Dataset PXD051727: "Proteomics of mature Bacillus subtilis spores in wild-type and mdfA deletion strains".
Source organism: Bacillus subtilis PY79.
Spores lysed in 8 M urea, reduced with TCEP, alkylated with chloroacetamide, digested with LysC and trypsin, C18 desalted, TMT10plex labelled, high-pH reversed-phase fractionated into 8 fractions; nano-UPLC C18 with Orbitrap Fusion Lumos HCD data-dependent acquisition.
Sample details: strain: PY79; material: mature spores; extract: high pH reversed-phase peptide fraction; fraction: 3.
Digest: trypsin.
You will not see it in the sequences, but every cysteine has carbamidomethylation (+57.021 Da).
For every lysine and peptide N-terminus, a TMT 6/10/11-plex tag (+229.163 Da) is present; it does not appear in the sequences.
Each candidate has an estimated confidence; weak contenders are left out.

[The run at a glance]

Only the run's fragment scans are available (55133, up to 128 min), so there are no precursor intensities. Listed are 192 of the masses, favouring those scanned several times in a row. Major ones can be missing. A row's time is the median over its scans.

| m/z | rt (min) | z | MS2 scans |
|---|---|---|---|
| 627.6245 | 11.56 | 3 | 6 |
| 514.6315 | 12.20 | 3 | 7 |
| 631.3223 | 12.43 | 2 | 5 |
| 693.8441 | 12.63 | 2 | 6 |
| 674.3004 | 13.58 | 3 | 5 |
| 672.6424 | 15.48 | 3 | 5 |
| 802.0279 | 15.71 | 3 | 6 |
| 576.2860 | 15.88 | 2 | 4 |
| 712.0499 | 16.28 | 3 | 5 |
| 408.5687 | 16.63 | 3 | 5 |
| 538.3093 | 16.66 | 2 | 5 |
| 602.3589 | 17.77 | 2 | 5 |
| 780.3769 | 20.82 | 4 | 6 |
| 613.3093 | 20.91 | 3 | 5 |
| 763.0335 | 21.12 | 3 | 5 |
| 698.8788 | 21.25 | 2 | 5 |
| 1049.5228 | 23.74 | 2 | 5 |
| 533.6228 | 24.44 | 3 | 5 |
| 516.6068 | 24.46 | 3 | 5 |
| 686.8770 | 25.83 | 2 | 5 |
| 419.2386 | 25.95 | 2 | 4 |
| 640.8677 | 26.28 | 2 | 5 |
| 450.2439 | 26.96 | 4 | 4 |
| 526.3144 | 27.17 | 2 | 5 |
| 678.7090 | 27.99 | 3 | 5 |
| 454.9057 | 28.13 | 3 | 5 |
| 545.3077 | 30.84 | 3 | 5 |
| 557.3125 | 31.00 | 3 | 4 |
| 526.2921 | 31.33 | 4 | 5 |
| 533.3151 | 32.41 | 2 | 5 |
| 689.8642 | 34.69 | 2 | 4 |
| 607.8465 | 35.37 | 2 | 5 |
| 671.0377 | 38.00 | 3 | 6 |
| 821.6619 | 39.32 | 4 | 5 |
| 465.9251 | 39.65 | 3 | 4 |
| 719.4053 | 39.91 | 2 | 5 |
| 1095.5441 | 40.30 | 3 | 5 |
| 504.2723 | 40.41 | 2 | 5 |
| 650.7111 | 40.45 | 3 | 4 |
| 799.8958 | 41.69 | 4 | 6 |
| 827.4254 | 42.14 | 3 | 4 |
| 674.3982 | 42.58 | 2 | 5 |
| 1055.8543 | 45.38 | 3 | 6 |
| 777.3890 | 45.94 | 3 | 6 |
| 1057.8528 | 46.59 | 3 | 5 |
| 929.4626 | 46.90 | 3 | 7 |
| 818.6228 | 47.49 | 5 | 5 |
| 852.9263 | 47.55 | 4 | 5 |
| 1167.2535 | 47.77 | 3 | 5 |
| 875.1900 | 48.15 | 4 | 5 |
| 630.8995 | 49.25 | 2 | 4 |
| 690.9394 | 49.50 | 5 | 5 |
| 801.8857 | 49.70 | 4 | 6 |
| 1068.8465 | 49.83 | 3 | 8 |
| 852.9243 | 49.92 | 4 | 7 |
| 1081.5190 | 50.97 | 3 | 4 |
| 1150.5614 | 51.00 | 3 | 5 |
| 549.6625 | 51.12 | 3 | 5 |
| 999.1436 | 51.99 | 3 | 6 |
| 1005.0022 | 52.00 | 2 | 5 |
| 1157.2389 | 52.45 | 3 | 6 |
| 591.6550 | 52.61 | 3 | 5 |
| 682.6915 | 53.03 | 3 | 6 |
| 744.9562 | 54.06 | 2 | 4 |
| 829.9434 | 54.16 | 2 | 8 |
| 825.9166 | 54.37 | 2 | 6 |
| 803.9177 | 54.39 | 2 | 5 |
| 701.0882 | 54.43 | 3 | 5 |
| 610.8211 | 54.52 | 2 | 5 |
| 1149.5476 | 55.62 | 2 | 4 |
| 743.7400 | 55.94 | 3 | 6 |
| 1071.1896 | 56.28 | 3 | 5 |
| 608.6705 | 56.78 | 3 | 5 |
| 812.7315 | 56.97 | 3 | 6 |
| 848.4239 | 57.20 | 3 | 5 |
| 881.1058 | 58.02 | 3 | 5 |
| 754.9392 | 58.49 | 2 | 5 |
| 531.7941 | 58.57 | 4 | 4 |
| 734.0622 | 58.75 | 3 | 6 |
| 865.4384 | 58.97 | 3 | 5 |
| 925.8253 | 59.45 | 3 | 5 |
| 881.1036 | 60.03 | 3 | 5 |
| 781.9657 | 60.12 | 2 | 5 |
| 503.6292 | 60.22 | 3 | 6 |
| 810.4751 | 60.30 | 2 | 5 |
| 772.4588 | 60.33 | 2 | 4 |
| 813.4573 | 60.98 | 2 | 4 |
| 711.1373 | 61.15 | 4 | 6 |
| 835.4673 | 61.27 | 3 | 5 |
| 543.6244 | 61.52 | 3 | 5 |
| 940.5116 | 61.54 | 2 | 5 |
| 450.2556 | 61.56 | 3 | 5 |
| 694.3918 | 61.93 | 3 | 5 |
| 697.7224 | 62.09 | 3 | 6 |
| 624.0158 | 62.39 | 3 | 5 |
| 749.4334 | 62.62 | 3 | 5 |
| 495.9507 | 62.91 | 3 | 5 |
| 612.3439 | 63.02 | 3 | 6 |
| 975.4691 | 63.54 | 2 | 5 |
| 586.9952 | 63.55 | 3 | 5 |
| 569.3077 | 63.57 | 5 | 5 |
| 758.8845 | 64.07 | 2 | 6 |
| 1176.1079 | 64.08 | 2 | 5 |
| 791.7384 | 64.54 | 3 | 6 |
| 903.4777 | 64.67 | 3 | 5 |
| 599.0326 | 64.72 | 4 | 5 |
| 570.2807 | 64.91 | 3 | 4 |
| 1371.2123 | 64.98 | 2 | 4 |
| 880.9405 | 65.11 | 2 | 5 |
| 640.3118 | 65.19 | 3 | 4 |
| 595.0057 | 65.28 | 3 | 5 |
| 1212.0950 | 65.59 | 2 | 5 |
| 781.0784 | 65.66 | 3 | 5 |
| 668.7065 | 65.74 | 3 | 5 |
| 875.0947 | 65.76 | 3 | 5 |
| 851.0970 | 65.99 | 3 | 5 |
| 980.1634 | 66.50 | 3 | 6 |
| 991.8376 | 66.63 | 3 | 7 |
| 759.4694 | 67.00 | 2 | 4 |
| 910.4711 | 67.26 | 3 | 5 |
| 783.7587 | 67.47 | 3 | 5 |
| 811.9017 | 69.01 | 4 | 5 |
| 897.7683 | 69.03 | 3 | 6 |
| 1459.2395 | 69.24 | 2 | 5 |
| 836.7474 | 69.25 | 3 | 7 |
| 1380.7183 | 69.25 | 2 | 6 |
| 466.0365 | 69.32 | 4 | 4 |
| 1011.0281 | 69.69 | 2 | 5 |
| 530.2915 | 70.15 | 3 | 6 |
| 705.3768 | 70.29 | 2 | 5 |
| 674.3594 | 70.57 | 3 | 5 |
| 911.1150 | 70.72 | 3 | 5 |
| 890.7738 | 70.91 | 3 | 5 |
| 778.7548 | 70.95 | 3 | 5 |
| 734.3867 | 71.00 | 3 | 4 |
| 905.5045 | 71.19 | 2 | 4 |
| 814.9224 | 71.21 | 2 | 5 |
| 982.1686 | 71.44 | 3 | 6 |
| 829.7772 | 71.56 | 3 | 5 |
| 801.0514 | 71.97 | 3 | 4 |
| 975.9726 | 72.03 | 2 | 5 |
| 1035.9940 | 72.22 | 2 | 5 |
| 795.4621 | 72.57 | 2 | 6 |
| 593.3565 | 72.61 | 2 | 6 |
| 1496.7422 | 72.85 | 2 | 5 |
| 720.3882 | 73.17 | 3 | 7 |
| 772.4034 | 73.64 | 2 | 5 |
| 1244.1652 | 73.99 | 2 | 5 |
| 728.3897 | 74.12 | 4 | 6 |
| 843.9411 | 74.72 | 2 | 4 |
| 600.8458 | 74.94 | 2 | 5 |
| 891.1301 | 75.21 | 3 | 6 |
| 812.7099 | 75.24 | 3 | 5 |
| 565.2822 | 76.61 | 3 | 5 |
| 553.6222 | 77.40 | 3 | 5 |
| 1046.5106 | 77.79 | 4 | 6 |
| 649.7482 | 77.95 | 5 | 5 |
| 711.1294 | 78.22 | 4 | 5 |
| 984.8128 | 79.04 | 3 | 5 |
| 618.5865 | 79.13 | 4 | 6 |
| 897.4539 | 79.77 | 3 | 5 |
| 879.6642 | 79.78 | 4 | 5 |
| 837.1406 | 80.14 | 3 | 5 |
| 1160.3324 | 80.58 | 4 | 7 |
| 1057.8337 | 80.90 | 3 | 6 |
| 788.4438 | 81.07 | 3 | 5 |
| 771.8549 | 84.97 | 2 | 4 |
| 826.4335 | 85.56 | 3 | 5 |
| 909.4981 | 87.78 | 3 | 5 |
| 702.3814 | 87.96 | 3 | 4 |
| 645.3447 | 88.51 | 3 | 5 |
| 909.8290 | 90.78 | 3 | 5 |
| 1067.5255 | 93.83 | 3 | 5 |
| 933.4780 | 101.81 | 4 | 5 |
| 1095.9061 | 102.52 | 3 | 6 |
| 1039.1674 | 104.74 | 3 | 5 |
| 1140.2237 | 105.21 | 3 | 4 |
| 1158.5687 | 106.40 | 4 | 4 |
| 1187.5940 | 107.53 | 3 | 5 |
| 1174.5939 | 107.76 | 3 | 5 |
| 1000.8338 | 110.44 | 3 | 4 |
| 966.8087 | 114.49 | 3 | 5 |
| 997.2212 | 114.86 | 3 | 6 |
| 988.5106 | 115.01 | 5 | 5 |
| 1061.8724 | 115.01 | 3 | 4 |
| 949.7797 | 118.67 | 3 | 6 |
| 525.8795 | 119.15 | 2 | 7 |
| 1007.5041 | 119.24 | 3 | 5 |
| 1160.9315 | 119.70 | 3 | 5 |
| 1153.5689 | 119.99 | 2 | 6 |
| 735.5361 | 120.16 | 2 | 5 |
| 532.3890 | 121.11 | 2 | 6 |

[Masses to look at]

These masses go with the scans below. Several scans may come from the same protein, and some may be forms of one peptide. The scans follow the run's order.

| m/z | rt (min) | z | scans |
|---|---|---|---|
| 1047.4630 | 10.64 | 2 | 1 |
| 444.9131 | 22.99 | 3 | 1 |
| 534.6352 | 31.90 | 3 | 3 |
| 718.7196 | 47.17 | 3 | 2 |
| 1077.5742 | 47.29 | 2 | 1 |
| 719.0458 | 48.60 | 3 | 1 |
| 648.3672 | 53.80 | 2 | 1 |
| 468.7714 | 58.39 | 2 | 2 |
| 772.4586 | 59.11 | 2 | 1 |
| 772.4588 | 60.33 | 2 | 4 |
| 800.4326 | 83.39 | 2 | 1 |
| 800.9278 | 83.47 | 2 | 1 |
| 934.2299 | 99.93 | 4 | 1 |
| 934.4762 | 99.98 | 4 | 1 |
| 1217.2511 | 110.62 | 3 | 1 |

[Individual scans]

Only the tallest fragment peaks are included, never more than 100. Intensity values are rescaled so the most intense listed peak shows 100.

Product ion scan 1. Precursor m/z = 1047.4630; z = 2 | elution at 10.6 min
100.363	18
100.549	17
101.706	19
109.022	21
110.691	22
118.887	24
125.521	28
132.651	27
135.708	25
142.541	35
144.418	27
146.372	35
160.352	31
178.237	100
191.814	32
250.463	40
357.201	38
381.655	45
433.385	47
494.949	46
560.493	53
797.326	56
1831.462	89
Suggested sequence: no reliable match

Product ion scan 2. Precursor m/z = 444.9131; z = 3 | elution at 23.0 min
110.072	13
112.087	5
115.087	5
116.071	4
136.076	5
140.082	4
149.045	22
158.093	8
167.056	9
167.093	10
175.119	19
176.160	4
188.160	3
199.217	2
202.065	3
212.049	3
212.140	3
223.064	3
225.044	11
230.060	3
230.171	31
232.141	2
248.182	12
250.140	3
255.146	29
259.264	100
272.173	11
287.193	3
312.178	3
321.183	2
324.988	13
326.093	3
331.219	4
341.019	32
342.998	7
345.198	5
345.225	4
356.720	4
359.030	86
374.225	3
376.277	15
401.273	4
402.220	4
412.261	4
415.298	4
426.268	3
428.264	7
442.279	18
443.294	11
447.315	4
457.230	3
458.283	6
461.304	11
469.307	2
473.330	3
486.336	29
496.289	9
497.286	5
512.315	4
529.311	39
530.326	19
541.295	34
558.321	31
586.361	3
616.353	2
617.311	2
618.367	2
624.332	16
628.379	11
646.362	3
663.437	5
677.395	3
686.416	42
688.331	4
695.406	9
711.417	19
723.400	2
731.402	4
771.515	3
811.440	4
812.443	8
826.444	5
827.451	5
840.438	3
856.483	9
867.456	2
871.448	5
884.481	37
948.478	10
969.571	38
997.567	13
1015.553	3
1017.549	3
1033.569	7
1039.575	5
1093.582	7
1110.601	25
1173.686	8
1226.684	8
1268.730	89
Suggested sequence: GRDM[Oxidation]VSGLPR (99%)
Protein: Cell shape-determining protein Mbl (mbl, P39751)
Labelled peaks: 112.087 = R-NH3 immonium | 158.093 = y1-NH3+ | 175.119 = y1+ | 230.171 = intact tag | 255.146 = y2-NH3+ | 272.173 = y2+ | 287.193 = b1+ | 415.298 = a2+ | 426.268 = b2-NH3+ | 442.279 = y4+ | 443.294 = b2+ | 529.311 = y5+ | 530.326 = a3+ | 541.295 = b3-NH3+ | 558.321 = b3+ | 628.379 = y6+ | 688.331 = b4-NH3+ | 711.417 = y7-CH4SO+ | 826.444 = y8-CH4SO+ | 884.481 = b7-CH4SO+ | 948.478 = b7+ | 997.567 = b8-CH4SO+

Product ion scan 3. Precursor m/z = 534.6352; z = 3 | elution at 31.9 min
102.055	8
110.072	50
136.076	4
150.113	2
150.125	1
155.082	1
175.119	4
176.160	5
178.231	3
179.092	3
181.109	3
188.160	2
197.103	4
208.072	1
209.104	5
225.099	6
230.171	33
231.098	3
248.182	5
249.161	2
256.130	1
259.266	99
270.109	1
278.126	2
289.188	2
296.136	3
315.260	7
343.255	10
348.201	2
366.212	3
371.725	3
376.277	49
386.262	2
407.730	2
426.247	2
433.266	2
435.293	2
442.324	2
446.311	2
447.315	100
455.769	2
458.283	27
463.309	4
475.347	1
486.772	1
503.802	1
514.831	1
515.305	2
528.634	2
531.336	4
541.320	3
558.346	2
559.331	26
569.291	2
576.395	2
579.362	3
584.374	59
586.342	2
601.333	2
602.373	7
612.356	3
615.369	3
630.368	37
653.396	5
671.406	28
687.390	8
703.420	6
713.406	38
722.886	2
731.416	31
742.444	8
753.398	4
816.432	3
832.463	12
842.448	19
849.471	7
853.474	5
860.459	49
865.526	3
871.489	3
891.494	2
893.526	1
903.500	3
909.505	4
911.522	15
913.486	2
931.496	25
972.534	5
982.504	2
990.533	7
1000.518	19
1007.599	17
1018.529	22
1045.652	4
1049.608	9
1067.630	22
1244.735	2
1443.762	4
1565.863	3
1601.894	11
Suggested sequence: HVYLEEEPK (95%)
Protein: Cell shape-determining protein Mbl (mbl, P39751)
Labelled peaks: 102.055 = E immonium | 110.072 = H immonium | 136.076 = Y immonium | 230.171 = intact tag | 366.212 = y4++ | 371.725 = b4++ | 376.277 = y1+ | 528.634 = parent-H2O+++ | 602.373 = y3+ | 713.406 = y4-H2O+ | 731.416 = y4+ | 742.444 = b4+ | 842.448 = y5-H2O+ | 853.474 = b5-H2O+ | 860.459 = y5+ | 871.489 = b5+ | 1601.894 = parent+

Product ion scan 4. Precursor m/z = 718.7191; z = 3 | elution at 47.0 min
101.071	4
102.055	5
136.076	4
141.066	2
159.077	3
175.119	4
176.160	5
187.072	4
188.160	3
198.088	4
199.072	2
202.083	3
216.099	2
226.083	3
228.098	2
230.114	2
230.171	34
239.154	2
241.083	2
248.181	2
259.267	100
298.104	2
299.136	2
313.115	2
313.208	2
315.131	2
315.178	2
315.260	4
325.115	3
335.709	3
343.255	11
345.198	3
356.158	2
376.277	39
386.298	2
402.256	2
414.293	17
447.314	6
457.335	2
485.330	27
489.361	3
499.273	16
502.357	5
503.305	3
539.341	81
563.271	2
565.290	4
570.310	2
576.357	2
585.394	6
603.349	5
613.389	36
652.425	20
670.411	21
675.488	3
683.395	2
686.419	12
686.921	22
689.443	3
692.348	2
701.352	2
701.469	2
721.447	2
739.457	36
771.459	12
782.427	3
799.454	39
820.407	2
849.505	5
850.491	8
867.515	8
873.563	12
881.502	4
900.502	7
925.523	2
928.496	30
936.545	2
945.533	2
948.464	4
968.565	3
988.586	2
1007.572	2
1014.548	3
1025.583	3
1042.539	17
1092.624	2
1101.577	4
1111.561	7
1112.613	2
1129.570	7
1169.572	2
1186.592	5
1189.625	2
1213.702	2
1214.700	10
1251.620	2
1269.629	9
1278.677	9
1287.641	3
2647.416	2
Suggested sequence: LAAQGEENSGTQSIYK (99%)
Protein: Uncharacterized oxidoreductase YkwC (ykwC, O34948)
Labelled peaks: 101.071 = Q immonium | 102.055 = E immonium | 136.076 = Y immonium | 141.066 = int GT-H2O | 159.077 = int GT | 187.072 = int GE | 198.088 = int QS-H2O | 202.083 = int NS | 216.099 = int QS | 230.114 = int TQ | 230.171 = intact tag | 315.131 = int QGE | 315.260 = a1+ | 343.255 = b1+ | 376.277 = y1+ | 386.298 = a2+ | 414.293 = b2+ | 457.335 = a3+ | 485.330 = b3+ | 539.341 = y2+ | 585.394 = a4+ | 613.389 = b4+ | 652.425 = y3+ | 670.411 = b5+ | 721.447 = y4-H2O+ | 739.457 = y4+ | 771.459 = a6+ | 782.427 = b6-NH3+ | 799.454 = b6+ | 849.505 = y5-H2O+ | 850.491 = y5-NH3+ | 867.515 = y5+ | 900.502 = a7+ | 928.496 = b7+ | 968.565 = y6+ | 1007.572 = y7-H2O+ | 1014.548 = a8+ | 1025.583 = y7+ | 1042.539 = b8+ | 1101.577 = a9+ | 1111.561 = b9-H2O+ | 1112.613 = y8+ | 1129.570 = b9+ | 1169.572 = b10-NH3+ | 1186.592 = b10+ | 1269.629 = b11-H2O+ | 1287.641 = b11+
Likely co-fragmented peptide: M[Oxidation]ADAILEAK (2+, m/z 718.41): 447.314 = y2+ | 563.271 = b3+ | 576.357 = y3+ | 689.443 = y4+ | 873.563 = y6+ | 988.586 = y7+

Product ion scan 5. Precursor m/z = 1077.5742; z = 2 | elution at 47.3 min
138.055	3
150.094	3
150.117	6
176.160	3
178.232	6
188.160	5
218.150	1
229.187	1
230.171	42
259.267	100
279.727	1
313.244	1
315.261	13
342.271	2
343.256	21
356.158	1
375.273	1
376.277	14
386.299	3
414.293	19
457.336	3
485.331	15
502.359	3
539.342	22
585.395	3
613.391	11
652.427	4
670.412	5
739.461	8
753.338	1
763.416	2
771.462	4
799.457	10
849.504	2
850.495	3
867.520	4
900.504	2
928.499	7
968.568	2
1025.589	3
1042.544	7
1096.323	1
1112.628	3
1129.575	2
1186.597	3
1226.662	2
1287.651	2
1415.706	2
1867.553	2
The same neutral mass as scan 4, at another charge and at about the same time. Recurring here: that scan's y1+, y2+, y3+, y4+, y5+, y6+, y7+ and y8+.
Suggested sequence: LAAQGEENSGTQSIYK (99%)
Protein: Uncharacterized oxidoreductase YkwC (ykwC, O34948)
Labelled peaks: 230.171 = intact tag | 315.261 = a1+ | 343.256 = b1+ | 376.277 = y1+ | 386.299 = a2+ | 414.293 = b2+ | 457.336 = a3+ | 485.331 = b3+ | 539.342 = y2+ | 585.395 = a4+ | 613.391 = b4+ | 652.427 = y3+ | 670.412 = b5+ | 739.461 = y4+ | 771.462 = a6+ | 799.457 = b6+ | 849.504 = y5-H2O+ | 850.495 = y5-NH3+ | 867.520 = y5+ | 900.504 = a7+ | 928.499 = b7+ | 968.568 = y6+ | 1025.589 = y7+ | 1042.544 = b8+ | 1112.628 = y8+ | 1129.575 = b9+ | 1186.597 = b10+ | 1226.662 = y9+ | 1287.651 = b11+ | 1415.706 = b12+

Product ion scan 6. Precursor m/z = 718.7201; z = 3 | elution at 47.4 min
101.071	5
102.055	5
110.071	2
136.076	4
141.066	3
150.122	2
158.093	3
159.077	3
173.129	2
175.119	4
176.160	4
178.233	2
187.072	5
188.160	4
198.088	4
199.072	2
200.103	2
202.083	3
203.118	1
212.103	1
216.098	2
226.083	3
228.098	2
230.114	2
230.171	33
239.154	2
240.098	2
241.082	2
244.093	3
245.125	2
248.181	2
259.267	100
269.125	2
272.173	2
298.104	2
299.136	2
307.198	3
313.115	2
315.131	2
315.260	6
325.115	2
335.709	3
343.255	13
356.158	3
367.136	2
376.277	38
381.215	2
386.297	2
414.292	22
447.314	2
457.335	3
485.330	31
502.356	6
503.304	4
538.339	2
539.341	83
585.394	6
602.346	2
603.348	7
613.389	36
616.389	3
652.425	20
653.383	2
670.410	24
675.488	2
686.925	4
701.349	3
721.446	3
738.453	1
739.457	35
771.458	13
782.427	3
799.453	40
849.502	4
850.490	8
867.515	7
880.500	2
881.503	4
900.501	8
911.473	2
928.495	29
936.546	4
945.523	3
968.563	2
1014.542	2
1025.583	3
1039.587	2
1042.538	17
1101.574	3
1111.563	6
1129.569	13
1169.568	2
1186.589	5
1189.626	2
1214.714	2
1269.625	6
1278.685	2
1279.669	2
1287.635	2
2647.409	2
Same precursor as scan 4 and at about the same time. The peaks in common include scan 4's b11+, y1+, y2+, y3+, y4+, y5+, y6+ and y7+.
Suggested sequence: LAAQGEENSGTQSIYK (99%)
Protein: Uncharacterized oxidoreductase YkwC (ykwC, O34948)
Labelled peaks: 101.071 = Q immonium | 102.055 = E immonium | 136.076 = Y immonium | 141.066 = int GT-H2O | 159.077 = int GT | 187.072 = int GE | 198.088 = int QS-H2O | 200.103 = int AQ | 202.083 = int NS | 212.103 = int TQ-H2O | 216.098 = int QS | 226.083 = int EN-H2O | 230.114 = int TQ | 230.171 = intact tag | 244.093 = int EN | 315.131 = int QGE | 315.260 = a1+ | 343.255 = b1+ | 376.277 = y1+ | 386.297 = a2+ | 414.292 = b2+ | 457.335 = a3+ | 485.330 = b3+ | 539.341 = y2+ | 585.394 = a4+ | 613.389 = b4+ | 652.425 = y3+ | 653.383 = b5-NH3+ | 670.410 = b5+ | 721.446 = y4-H2O+ | 739.457 = y4+ | 771.458 = a6+ | 782.427 = b6-NH3+ | 799.453 = b6+ | 849.502 = y5-H2O+ | 850.490 = y5-NH3+ | 867.515 = y5+ | 900.501 = a7+ | 911.473 = b7-NH3+ | 928.495 = b7+ | 968.563 = y6+ | 1014.542 = a8+ | 1025.583 = y7+ | 1042.538 = b8+ | 1101.574 = a9+ | 1111.563 = b9-H2O+ | 1129.569 = b9+ | 1169.568 = b10-NH3+ | 1186.589 = b10+ | 1269.625 = b11-H2O+ | 1287.635 = b11+

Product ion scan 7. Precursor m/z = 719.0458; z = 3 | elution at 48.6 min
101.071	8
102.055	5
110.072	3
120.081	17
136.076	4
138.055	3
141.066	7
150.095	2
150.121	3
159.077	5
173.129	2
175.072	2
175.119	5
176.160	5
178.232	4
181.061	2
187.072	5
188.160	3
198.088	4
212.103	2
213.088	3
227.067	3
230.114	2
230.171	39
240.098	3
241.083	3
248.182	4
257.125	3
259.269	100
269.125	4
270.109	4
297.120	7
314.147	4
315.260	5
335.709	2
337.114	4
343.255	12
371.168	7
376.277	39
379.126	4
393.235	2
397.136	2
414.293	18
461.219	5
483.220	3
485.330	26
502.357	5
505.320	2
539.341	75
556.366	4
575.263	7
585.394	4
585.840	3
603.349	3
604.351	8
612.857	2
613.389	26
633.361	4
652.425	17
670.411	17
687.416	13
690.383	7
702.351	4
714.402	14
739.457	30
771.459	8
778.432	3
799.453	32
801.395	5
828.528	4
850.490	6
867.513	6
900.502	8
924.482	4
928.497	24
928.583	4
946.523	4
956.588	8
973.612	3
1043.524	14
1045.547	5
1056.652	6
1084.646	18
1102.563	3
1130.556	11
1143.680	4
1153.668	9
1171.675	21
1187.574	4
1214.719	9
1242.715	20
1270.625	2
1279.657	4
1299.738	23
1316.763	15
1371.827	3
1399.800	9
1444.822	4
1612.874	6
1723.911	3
Against scan 6, the neutral mass is about 0.98 Da heavier. Shared peaks include scan 6's b5+, b6+, b7+, y1+, y2+, y3+, y4+ and y5+. Moved by the same mass: that scan's b8+ to 1043.524, b9+ to 1130.556, b10+ to 1187.574.
Suggested sequence: LAAQGEEN[Deamidated]SGTQSIYK (99%)
Protein: Uncharacterized oxidoreductase YkwC (ykwC, O34948)
Labelled peaks: 101.071 = Q immonium | 102.055 = E immonium | 136.076 = Y immonium | 230.171 = intact tag | 257.125 = int AQG | 315.260 = a1+ | 343.255 = b1+ | 376.277 = y1+ | 414.293 = b2+ | 485.330 = b3+ | 539.341 = y2+ | 585.394 = a4+ | 613.389 = b4+ | 652.425 = y3+ | 670.411 = b5+ | 739.457 = y4+ | 771.459 = a6+ | 799.453 = b6+ | 850.490 = y5-NH3+ | 867.513 = y5+ | 900.502 = a7+ | 928.497 = b7+ | 1043.524 = b8+ | 1102.563 = a9+ | 1130.556 = b9+ | 1187.574 = b10+ | 1270.625 = b11-H2O+

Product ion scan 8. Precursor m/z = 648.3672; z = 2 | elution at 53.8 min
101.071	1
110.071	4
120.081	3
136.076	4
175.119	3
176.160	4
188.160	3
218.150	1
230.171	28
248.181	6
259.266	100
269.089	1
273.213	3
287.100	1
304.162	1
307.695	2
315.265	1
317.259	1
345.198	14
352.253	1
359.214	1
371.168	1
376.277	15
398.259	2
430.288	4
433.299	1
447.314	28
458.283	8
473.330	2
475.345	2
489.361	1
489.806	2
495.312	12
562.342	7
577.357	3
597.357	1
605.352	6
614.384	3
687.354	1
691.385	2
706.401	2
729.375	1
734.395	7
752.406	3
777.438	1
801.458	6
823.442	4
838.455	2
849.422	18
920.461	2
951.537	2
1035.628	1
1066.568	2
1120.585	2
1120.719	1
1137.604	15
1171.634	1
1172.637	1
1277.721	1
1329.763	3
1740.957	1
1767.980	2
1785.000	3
Suggested sequence: LDFEDAK (65%); or DLFEDAK (35%)
These differ by one swap of neighbours.
Protein: Rha family transcriptional regulator (QL281_22555, A0AAQ3ENL2), if the peptide is right
Labelled peaks under the best match: 120.081 = F immonium | 230.171 = intact tag | 376.277 = y1+ | 430.288 = a2+ | 447.314 = y2+ | 458.283 = b2+ | 562.342 = y3+ | 577.357 = a3+ | 605.352 = b3+ | 691.385 = y4+ | 706.401 = a4+ | 734.395 = b4+ | 838.455 = y5+ | 849.422 = b5+ | 920.461 = b6+

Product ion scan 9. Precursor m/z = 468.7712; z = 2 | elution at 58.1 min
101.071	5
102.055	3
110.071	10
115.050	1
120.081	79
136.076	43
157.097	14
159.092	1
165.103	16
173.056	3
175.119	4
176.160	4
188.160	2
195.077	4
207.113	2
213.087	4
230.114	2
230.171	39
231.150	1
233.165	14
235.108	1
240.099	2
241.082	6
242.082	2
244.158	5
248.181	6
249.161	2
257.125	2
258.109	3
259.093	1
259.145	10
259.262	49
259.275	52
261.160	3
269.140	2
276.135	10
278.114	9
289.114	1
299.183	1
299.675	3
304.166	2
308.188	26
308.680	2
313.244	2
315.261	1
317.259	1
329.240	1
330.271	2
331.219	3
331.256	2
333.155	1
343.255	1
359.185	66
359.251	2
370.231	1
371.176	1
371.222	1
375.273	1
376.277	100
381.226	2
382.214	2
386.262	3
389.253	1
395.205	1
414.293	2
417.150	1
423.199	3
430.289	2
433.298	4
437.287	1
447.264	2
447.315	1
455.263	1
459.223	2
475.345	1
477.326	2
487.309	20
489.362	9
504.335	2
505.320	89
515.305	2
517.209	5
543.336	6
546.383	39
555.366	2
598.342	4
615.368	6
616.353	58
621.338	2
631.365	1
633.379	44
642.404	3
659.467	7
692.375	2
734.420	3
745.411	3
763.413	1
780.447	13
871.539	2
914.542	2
Suggested sequence: none found

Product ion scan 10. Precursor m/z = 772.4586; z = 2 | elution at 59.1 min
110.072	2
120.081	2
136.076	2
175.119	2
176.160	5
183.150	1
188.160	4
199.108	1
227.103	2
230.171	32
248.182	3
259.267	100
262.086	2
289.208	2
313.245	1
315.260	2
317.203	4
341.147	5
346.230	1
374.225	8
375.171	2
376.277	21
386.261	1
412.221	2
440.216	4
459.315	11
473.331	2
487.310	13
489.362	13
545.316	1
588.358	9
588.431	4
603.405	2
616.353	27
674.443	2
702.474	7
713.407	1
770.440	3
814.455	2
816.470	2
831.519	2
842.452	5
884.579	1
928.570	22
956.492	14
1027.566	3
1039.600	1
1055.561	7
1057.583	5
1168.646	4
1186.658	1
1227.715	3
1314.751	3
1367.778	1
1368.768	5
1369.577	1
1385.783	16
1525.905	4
Suggested sequence: SGLEPENVLK (99%)
Protein: Uncharacterized oxidoreductase YkwC (ykwC, O34948)
Labelled peaks: 199.108 = int EP-CO | 227.103 = int EP | 230.171 = intact tag | 289.208 = a1+ | 317.203 = b1+ | 341.147 = int PEN | 346.230 = a2+ | 374.225 = b2+ | 376.277 = y1+ | 440.216 = int PENV | 459.315 = a3+ | 487.310 = b3+ | 489.362 = y2+ | 588.358 = a4+ | 588.431 = y3+ | 616.353 = b4+ | 702.474 = y4+ | 713.407 = b5+ | 814.455 = a6+ | 831.519 = y5+ | 842.452 = b6+ | 928.570 = y6+ | 956.492 = b7+ | 1027.566 = a8+ | 1039.600 = y7-H2O+ | 1055.561 = b8+ | 1168.646 = b9+ | 1227.715 = y9+

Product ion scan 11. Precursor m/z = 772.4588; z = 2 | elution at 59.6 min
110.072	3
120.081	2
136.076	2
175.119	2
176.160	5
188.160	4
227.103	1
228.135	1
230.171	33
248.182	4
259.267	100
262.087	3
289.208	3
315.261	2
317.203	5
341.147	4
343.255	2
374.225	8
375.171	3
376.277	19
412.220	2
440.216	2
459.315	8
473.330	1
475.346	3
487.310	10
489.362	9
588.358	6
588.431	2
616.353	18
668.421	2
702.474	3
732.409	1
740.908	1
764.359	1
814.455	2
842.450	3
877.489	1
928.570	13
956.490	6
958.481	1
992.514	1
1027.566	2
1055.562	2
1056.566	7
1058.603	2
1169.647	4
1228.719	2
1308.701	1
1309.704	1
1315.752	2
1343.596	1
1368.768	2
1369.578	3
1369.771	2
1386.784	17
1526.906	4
Same precursor as scan 10. Recurring here: that scan's b6+, b7+, b8+, y1+, y2+, y3+, y4+ and y6+.
Suggested sequence: SGLEPENVLK (99%)
Protein: Uncharacterized oxidoreductase YkwC (ykwC, O34948)
Labelled peaks: 230.171 = intact tag | 289.208 = a1+ | 317.203 = b1+ | 341.147 = int PEN | 374.225 = b2+ | 376.277 = y1+ | 440.216 = int PENV | 459.315 = a3+ | 487.310 = b3+ | 489.362 = y2+ | 588.358 = a4+ | 588.431 = y3+ | 616.353 = b4+ | 702.474 = y4+ | 814.455 = a6+ | 842.450 = b6+ | 928.570 = y6+ | 956.490 = b7+ | 1027.566 = a8+ | 1055.562 = b8+

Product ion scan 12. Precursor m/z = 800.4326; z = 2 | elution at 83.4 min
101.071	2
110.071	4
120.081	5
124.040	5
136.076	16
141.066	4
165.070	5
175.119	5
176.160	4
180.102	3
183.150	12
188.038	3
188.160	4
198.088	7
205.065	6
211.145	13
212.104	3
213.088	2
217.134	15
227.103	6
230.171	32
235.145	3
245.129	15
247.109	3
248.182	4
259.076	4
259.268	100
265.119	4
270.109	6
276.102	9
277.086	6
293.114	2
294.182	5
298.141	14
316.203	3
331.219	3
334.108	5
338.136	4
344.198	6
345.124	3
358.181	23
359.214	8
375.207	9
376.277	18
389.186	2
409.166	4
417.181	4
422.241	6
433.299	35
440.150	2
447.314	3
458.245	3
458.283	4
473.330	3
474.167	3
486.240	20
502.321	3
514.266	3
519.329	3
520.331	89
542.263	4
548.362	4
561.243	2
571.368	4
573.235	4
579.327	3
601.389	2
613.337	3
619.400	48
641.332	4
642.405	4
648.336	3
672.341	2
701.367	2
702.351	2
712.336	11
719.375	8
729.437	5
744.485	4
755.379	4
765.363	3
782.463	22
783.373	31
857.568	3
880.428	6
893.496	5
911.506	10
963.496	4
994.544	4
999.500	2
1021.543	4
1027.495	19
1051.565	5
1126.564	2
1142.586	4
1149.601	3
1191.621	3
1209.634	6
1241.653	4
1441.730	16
Suggested sequence: EVLASYEQYLR (90%)
Protein: Uncharacterized protein YpoC (ypoC, P39789)
Labelled peaks: 101.071 = Q immonium | 136.076 = Y immonium | 175.119 = y1+ | 230.171 = intact tag | 331.219 = a1+ | 359.214 = b1+ | 458.283 = b2+ | 571.368 = b3+ | 579.327 = y4+ | 642.405 = b4+ | 729.437 = b5+ | 1021.543 = b7+ | 1142.586 = y9+ | 1149.601 = b8+ | 1241.653 = y10+

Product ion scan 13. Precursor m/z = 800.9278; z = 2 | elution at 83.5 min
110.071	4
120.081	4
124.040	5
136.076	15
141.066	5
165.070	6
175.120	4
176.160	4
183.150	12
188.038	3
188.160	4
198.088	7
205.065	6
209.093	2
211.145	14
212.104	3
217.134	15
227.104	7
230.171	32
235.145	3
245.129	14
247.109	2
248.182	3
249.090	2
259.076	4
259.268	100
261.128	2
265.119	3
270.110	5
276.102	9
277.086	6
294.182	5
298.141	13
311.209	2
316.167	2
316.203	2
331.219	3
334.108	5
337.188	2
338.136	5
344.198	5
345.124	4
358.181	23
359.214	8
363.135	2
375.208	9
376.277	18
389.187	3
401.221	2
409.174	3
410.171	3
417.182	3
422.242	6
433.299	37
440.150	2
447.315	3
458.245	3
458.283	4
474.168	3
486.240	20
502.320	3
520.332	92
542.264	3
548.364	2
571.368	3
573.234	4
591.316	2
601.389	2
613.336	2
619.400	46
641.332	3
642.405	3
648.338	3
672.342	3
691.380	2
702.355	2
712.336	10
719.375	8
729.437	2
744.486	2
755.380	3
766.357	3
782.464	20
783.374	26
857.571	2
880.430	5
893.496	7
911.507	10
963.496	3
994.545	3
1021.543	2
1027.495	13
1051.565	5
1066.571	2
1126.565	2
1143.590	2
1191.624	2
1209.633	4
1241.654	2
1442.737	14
Suggested sequence: EVLASYEQYLR picked at isotope +1 (20%); or EVLASYEQ[Deamidated]YLR (10%)
Either deamidation, or the instrument picked a heavier isotope.
Protein: Uncharacterized protein YpoC (ypoC, P39789), if the peptide is right
Labelled peaks under the best match: 136.076 = Y immonium | 175.120 = y1+ | 230.171 = intact tag | 331.219 = a1+ | 359.214 = b1+ | 458.283 = b2+ | 571.368 = b3+ | 642.405 = b4+ | 729.437 = b5+ | 1021.543 = b7+ | 1241.654 = y10+

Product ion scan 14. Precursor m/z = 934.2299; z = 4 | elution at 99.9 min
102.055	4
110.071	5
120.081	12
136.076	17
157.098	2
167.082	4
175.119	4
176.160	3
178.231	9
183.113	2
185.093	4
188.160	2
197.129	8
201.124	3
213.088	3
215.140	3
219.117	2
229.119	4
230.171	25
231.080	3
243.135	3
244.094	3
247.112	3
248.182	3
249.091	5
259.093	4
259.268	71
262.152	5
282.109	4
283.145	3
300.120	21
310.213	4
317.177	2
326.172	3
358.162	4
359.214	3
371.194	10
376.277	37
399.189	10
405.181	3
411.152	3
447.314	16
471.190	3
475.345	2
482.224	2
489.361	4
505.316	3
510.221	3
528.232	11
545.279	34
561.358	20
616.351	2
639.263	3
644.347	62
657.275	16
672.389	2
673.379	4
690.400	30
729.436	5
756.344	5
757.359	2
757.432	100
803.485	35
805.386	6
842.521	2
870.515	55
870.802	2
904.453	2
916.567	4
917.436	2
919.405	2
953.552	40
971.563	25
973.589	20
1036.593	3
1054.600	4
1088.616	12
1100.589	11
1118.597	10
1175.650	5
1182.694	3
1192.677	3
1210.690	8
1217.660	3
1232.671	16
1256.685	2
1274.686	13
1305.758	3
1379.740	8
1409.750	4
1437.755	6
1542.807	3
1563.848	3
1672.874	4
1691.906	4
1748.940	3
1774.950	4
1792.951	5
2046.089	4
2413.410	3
Suggested sequence: EADVIITM[Oxidation]VGYPSDVEEVYFGSNGIIENAK (99%)
Protein: Uncharacterized oxidoreductase YkwC (ykwC, O34948)
Labelled peaks: 102.055 = E immonium | 120.081 = F immonium | 136.076 = Y immonium | 157.098 = int VG | 167.082 = int PS-H2O | 185.093 = int PS | 197.129 = int IT-H2O | 201.124 = int VE-CO | 215.140 = int IT | 219.117 = int M[Oxidation]V-CO | 229.119 = int VE | 230.171 = intact tag | 231.080 = int TM[Oxidation]-H2O | 243.135 = int IE | 244.094 = int EN | 247.112 = int M[Oxidation]V | 249.091 = int TM[Oxidation] | 259.093 = int EE | 282.109 = int PSD-H2O | 300.120 = int PSD | 358.162 = int VEE | 359.214 = b1+ | 376.277 = y1+ | 399.189 = int PSDV | 405.181 = int TM[Oxidation]VG | 447.314 = y2+ | 528.232 = int PSDVE | 545.279 = b3+ | 561.358 = y3+ | 616.351 = y10++ | 644.347 = b4+ | 657.275 = int PSDVEE | 672.389 = y4-H2O+ | 673.379 = y4-NH3+ | 690.400 = y4+ | 729.436 = a5+ | 757.432 = b5+ | 803.485 = y5+ | 842.521 = a6+ | 870.515 = b6+ | 916.567 = y6+ | 953.552 = b7-H2O+ | 971.563 = b7+ | 973.589 = y7+ | 1054.600 = b8-CH4SO+ | 1100.589 = b8-H2O+ | 1118.597 = b8+ | 1210.690 = b10-CH4SO+ | 1217.660 = b9+ | 1256.685 = b10-H2O+ | 1274.686 = b10+ | 1409.750 = a11+ | 1437.755 = b11+ | 1672.874 = b14-CH4SO+

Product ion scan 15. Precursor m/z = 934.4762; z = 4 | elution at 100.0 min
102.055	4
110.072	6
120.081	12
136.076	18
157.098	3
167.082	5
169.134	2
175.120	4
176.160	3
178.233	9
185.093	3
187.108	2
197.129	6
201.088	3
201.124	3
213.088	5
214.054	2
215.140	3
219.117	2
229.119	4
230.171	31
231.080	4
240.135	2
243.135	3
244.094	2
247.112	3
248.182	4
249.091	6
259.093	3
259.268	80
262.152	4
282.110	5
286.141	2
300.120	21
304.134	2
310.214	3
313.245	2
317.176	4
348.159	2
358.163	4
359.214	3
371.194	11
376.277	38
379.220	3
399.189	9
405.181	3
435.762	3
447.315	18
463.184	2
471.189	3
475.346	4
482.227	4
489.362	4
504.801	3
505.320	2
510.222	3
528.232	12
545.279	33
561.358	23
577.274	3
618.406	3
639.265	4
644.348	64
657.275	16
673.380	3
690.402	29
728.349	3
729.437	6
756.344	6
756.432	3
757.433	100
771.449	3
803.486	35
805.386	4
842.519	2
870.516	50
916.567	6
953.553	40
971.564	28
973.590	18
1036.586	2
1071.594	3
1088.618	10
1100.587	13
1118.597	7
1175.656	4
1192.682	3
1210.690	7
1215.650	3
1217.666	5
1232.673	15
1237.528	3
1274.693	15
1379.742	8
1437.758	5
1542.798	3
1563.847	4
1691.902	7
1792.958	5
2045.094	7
Relative to scan 14, the neutral mass is about 0.99 Da heavier. The peaks in common include scan 14's b11+, y1+, y2+, y3+, y4+, y5+, y6+ and y7+.
Suggested sequence: EADVIITM[Oxidation]VGYPSDVEEVYFGSN[Deamidated]GIIENAK (99%)
Protein: Uncharacterized oxidoreductase YkwC (ykwC, O34948)
Labelled peaks: 102.055 = E immonium | 120.081 = F immonium | 136.076 = Y immonium | 157.098 = int VG | 167.082 = int PS-H2O | 185.093 = int PS | 197.129 = int IT-H2O | 201.124 = int VE-CO | 215.140 = int IT | 219.117 = int M[Oxidation]V-CO | 229.119 = int VE | 230.171 = intact tag | 231.080 = int TM[Oxidation]-H2O | 243.135 = int IE | 244.094 = int EN | 247.112 = int M[Oxidation]V | 249.091 = int TM[Oxidation] | 259.093 = int EE | 282.110 = int PSD-H2O | 286.141 = int ADV | 300.120 = int PSD | 304.134 = int M[Oxidation]VG | 348.159 = int TM[Oxidation]V | 358.163 = int VEE | 359.214 = b1+ | 376.277 = y1+ | 399.189 = int PSDV | 405.181 = int TM[Oxidation]VG | 447.315 = y2+ | 463.184 = int YPSD | 528.232 = int PSDVE | 545.279 = b3+ | 561.358 = y3+ | 644.348 = b4+ | 657.275 = int PSDVEE | 673.380 = y4-NH3+ | 690.402 = y4+ | 729.437 = a5+ | 757.433 = b5+ | 803.486 = y5+ | 842.519 = a6+ | 870.516 = b6+ | 916.567 = y6+ | 953.553 = b7-H2O+ | 971.564 = b7+ | 973.590 = y7+ | 1071.594 = y8-NH3+ | 1088.618 = y8+ | 1100.587 = b8-H2O+ | 1118.597 = b8+ | 1175.656 = y9+ | 1210.690 = b10-CH4SO+ | 1215.650 = y10-NH3+ | 1217.666 = b9+ | 1232.673 = y10+ | 1274.693 = b10+ | 1379.742 = y11+ | 1437.758 = b11+ | 1542.798 = y12+

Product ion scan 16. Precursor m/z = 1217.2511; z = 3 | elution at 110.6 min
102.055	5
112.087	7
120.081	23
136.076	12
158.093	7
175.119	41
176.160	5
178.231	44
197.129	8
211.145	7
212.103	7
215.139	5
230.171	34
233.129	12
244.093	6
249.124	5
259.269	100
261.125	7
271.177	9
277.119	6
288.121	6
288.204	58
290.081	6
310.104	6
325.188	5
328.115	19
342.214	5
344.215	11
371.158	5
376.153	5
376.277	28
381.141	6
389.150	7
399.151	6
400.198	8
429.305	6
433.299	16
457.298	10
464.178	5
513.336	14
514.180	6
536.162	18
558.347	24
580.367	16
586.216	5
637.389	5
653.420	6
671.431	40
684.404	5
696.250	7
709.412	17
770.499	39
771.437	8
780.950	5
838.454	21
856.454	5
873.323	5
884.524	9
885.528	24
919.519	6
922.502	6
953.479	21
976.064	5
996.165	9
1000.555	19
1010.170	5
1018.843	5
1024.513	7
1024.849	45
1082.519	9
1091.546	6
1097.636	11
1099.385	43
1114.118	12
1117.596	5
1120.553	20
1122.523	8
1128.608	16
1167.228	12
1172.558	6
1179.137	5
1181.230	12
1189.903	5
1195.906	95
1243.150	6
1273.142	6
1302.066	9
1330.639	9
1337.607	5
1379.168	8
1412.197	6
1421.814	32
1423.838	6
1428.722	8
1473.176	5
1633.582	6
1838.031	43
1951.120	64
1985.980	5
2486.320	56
Suggested sequence: unknown

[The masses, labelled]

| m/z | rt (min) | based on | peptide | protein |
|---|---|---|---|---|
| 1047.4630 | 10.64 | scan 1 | unlabelled | - |
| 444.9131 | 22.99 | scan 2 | GRDM[Oxidation]VSGLPR | mbl |
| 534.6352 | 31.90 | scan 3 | HVYLEEEPK | mbl |
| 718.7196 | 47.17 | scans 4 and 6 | LAAQGEENSGTQSIYK | ykwC |
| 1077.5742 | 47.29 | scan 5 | LAAQGEENSGTQSIYK | ykwC |
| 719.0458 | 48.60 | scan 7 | LAAQGEEN[Deamidated]SGTQSIYK | ykwC |
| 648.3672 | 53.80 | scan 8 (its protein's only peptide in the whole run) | LDFEDAK (uncertain) | Rha family transcriptional regulator (A0AAQ3ENL2), if the peptide is right (rests on one peptide) |
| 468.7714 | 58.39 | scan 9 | unlabelled | - |
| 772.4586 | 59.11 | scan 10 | SGLEPENVLK | ykwC |
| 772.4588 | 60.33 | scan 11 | SGLEPENVLK | ykwC |
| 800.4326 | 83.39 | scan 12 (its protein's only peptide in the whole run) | EVLASYEQYLR | ypoC (rests on one peptide) |
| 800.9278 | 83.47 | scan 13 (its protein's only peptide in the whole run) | EVLASYEQYLR picked at isotope +1 (only a guess) | ypoC, if the peptide is right (rests on one peptide) |
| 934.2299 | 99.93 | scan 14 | EADVIITM[Oxidation]VGYPSDVEEVYFGSNGIIENAK | ykwC |
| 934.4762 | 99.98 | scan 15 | EADVIITM[Oxidation]VGYPSDVEEVYFGSN[Deamidated]GIIENAK | ykwC |
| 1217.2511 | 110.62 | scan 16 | unlabelled | - |

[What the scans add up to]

- Scans 2 and 3: 2 peptides of Cell shape-determining protein Mbl (mbl, P39751). These scans cover residues 125-133 and 226-235 of its 333 residues.
- Scans 4, 5, 6, 7, 10, 11, 14 and 15: 3 peptides of Uncharacterized oxidoreductase YkwC (ykwC, O34948). These scans cover residues 58-87, 196-205 and 269-284 of its 288 residues.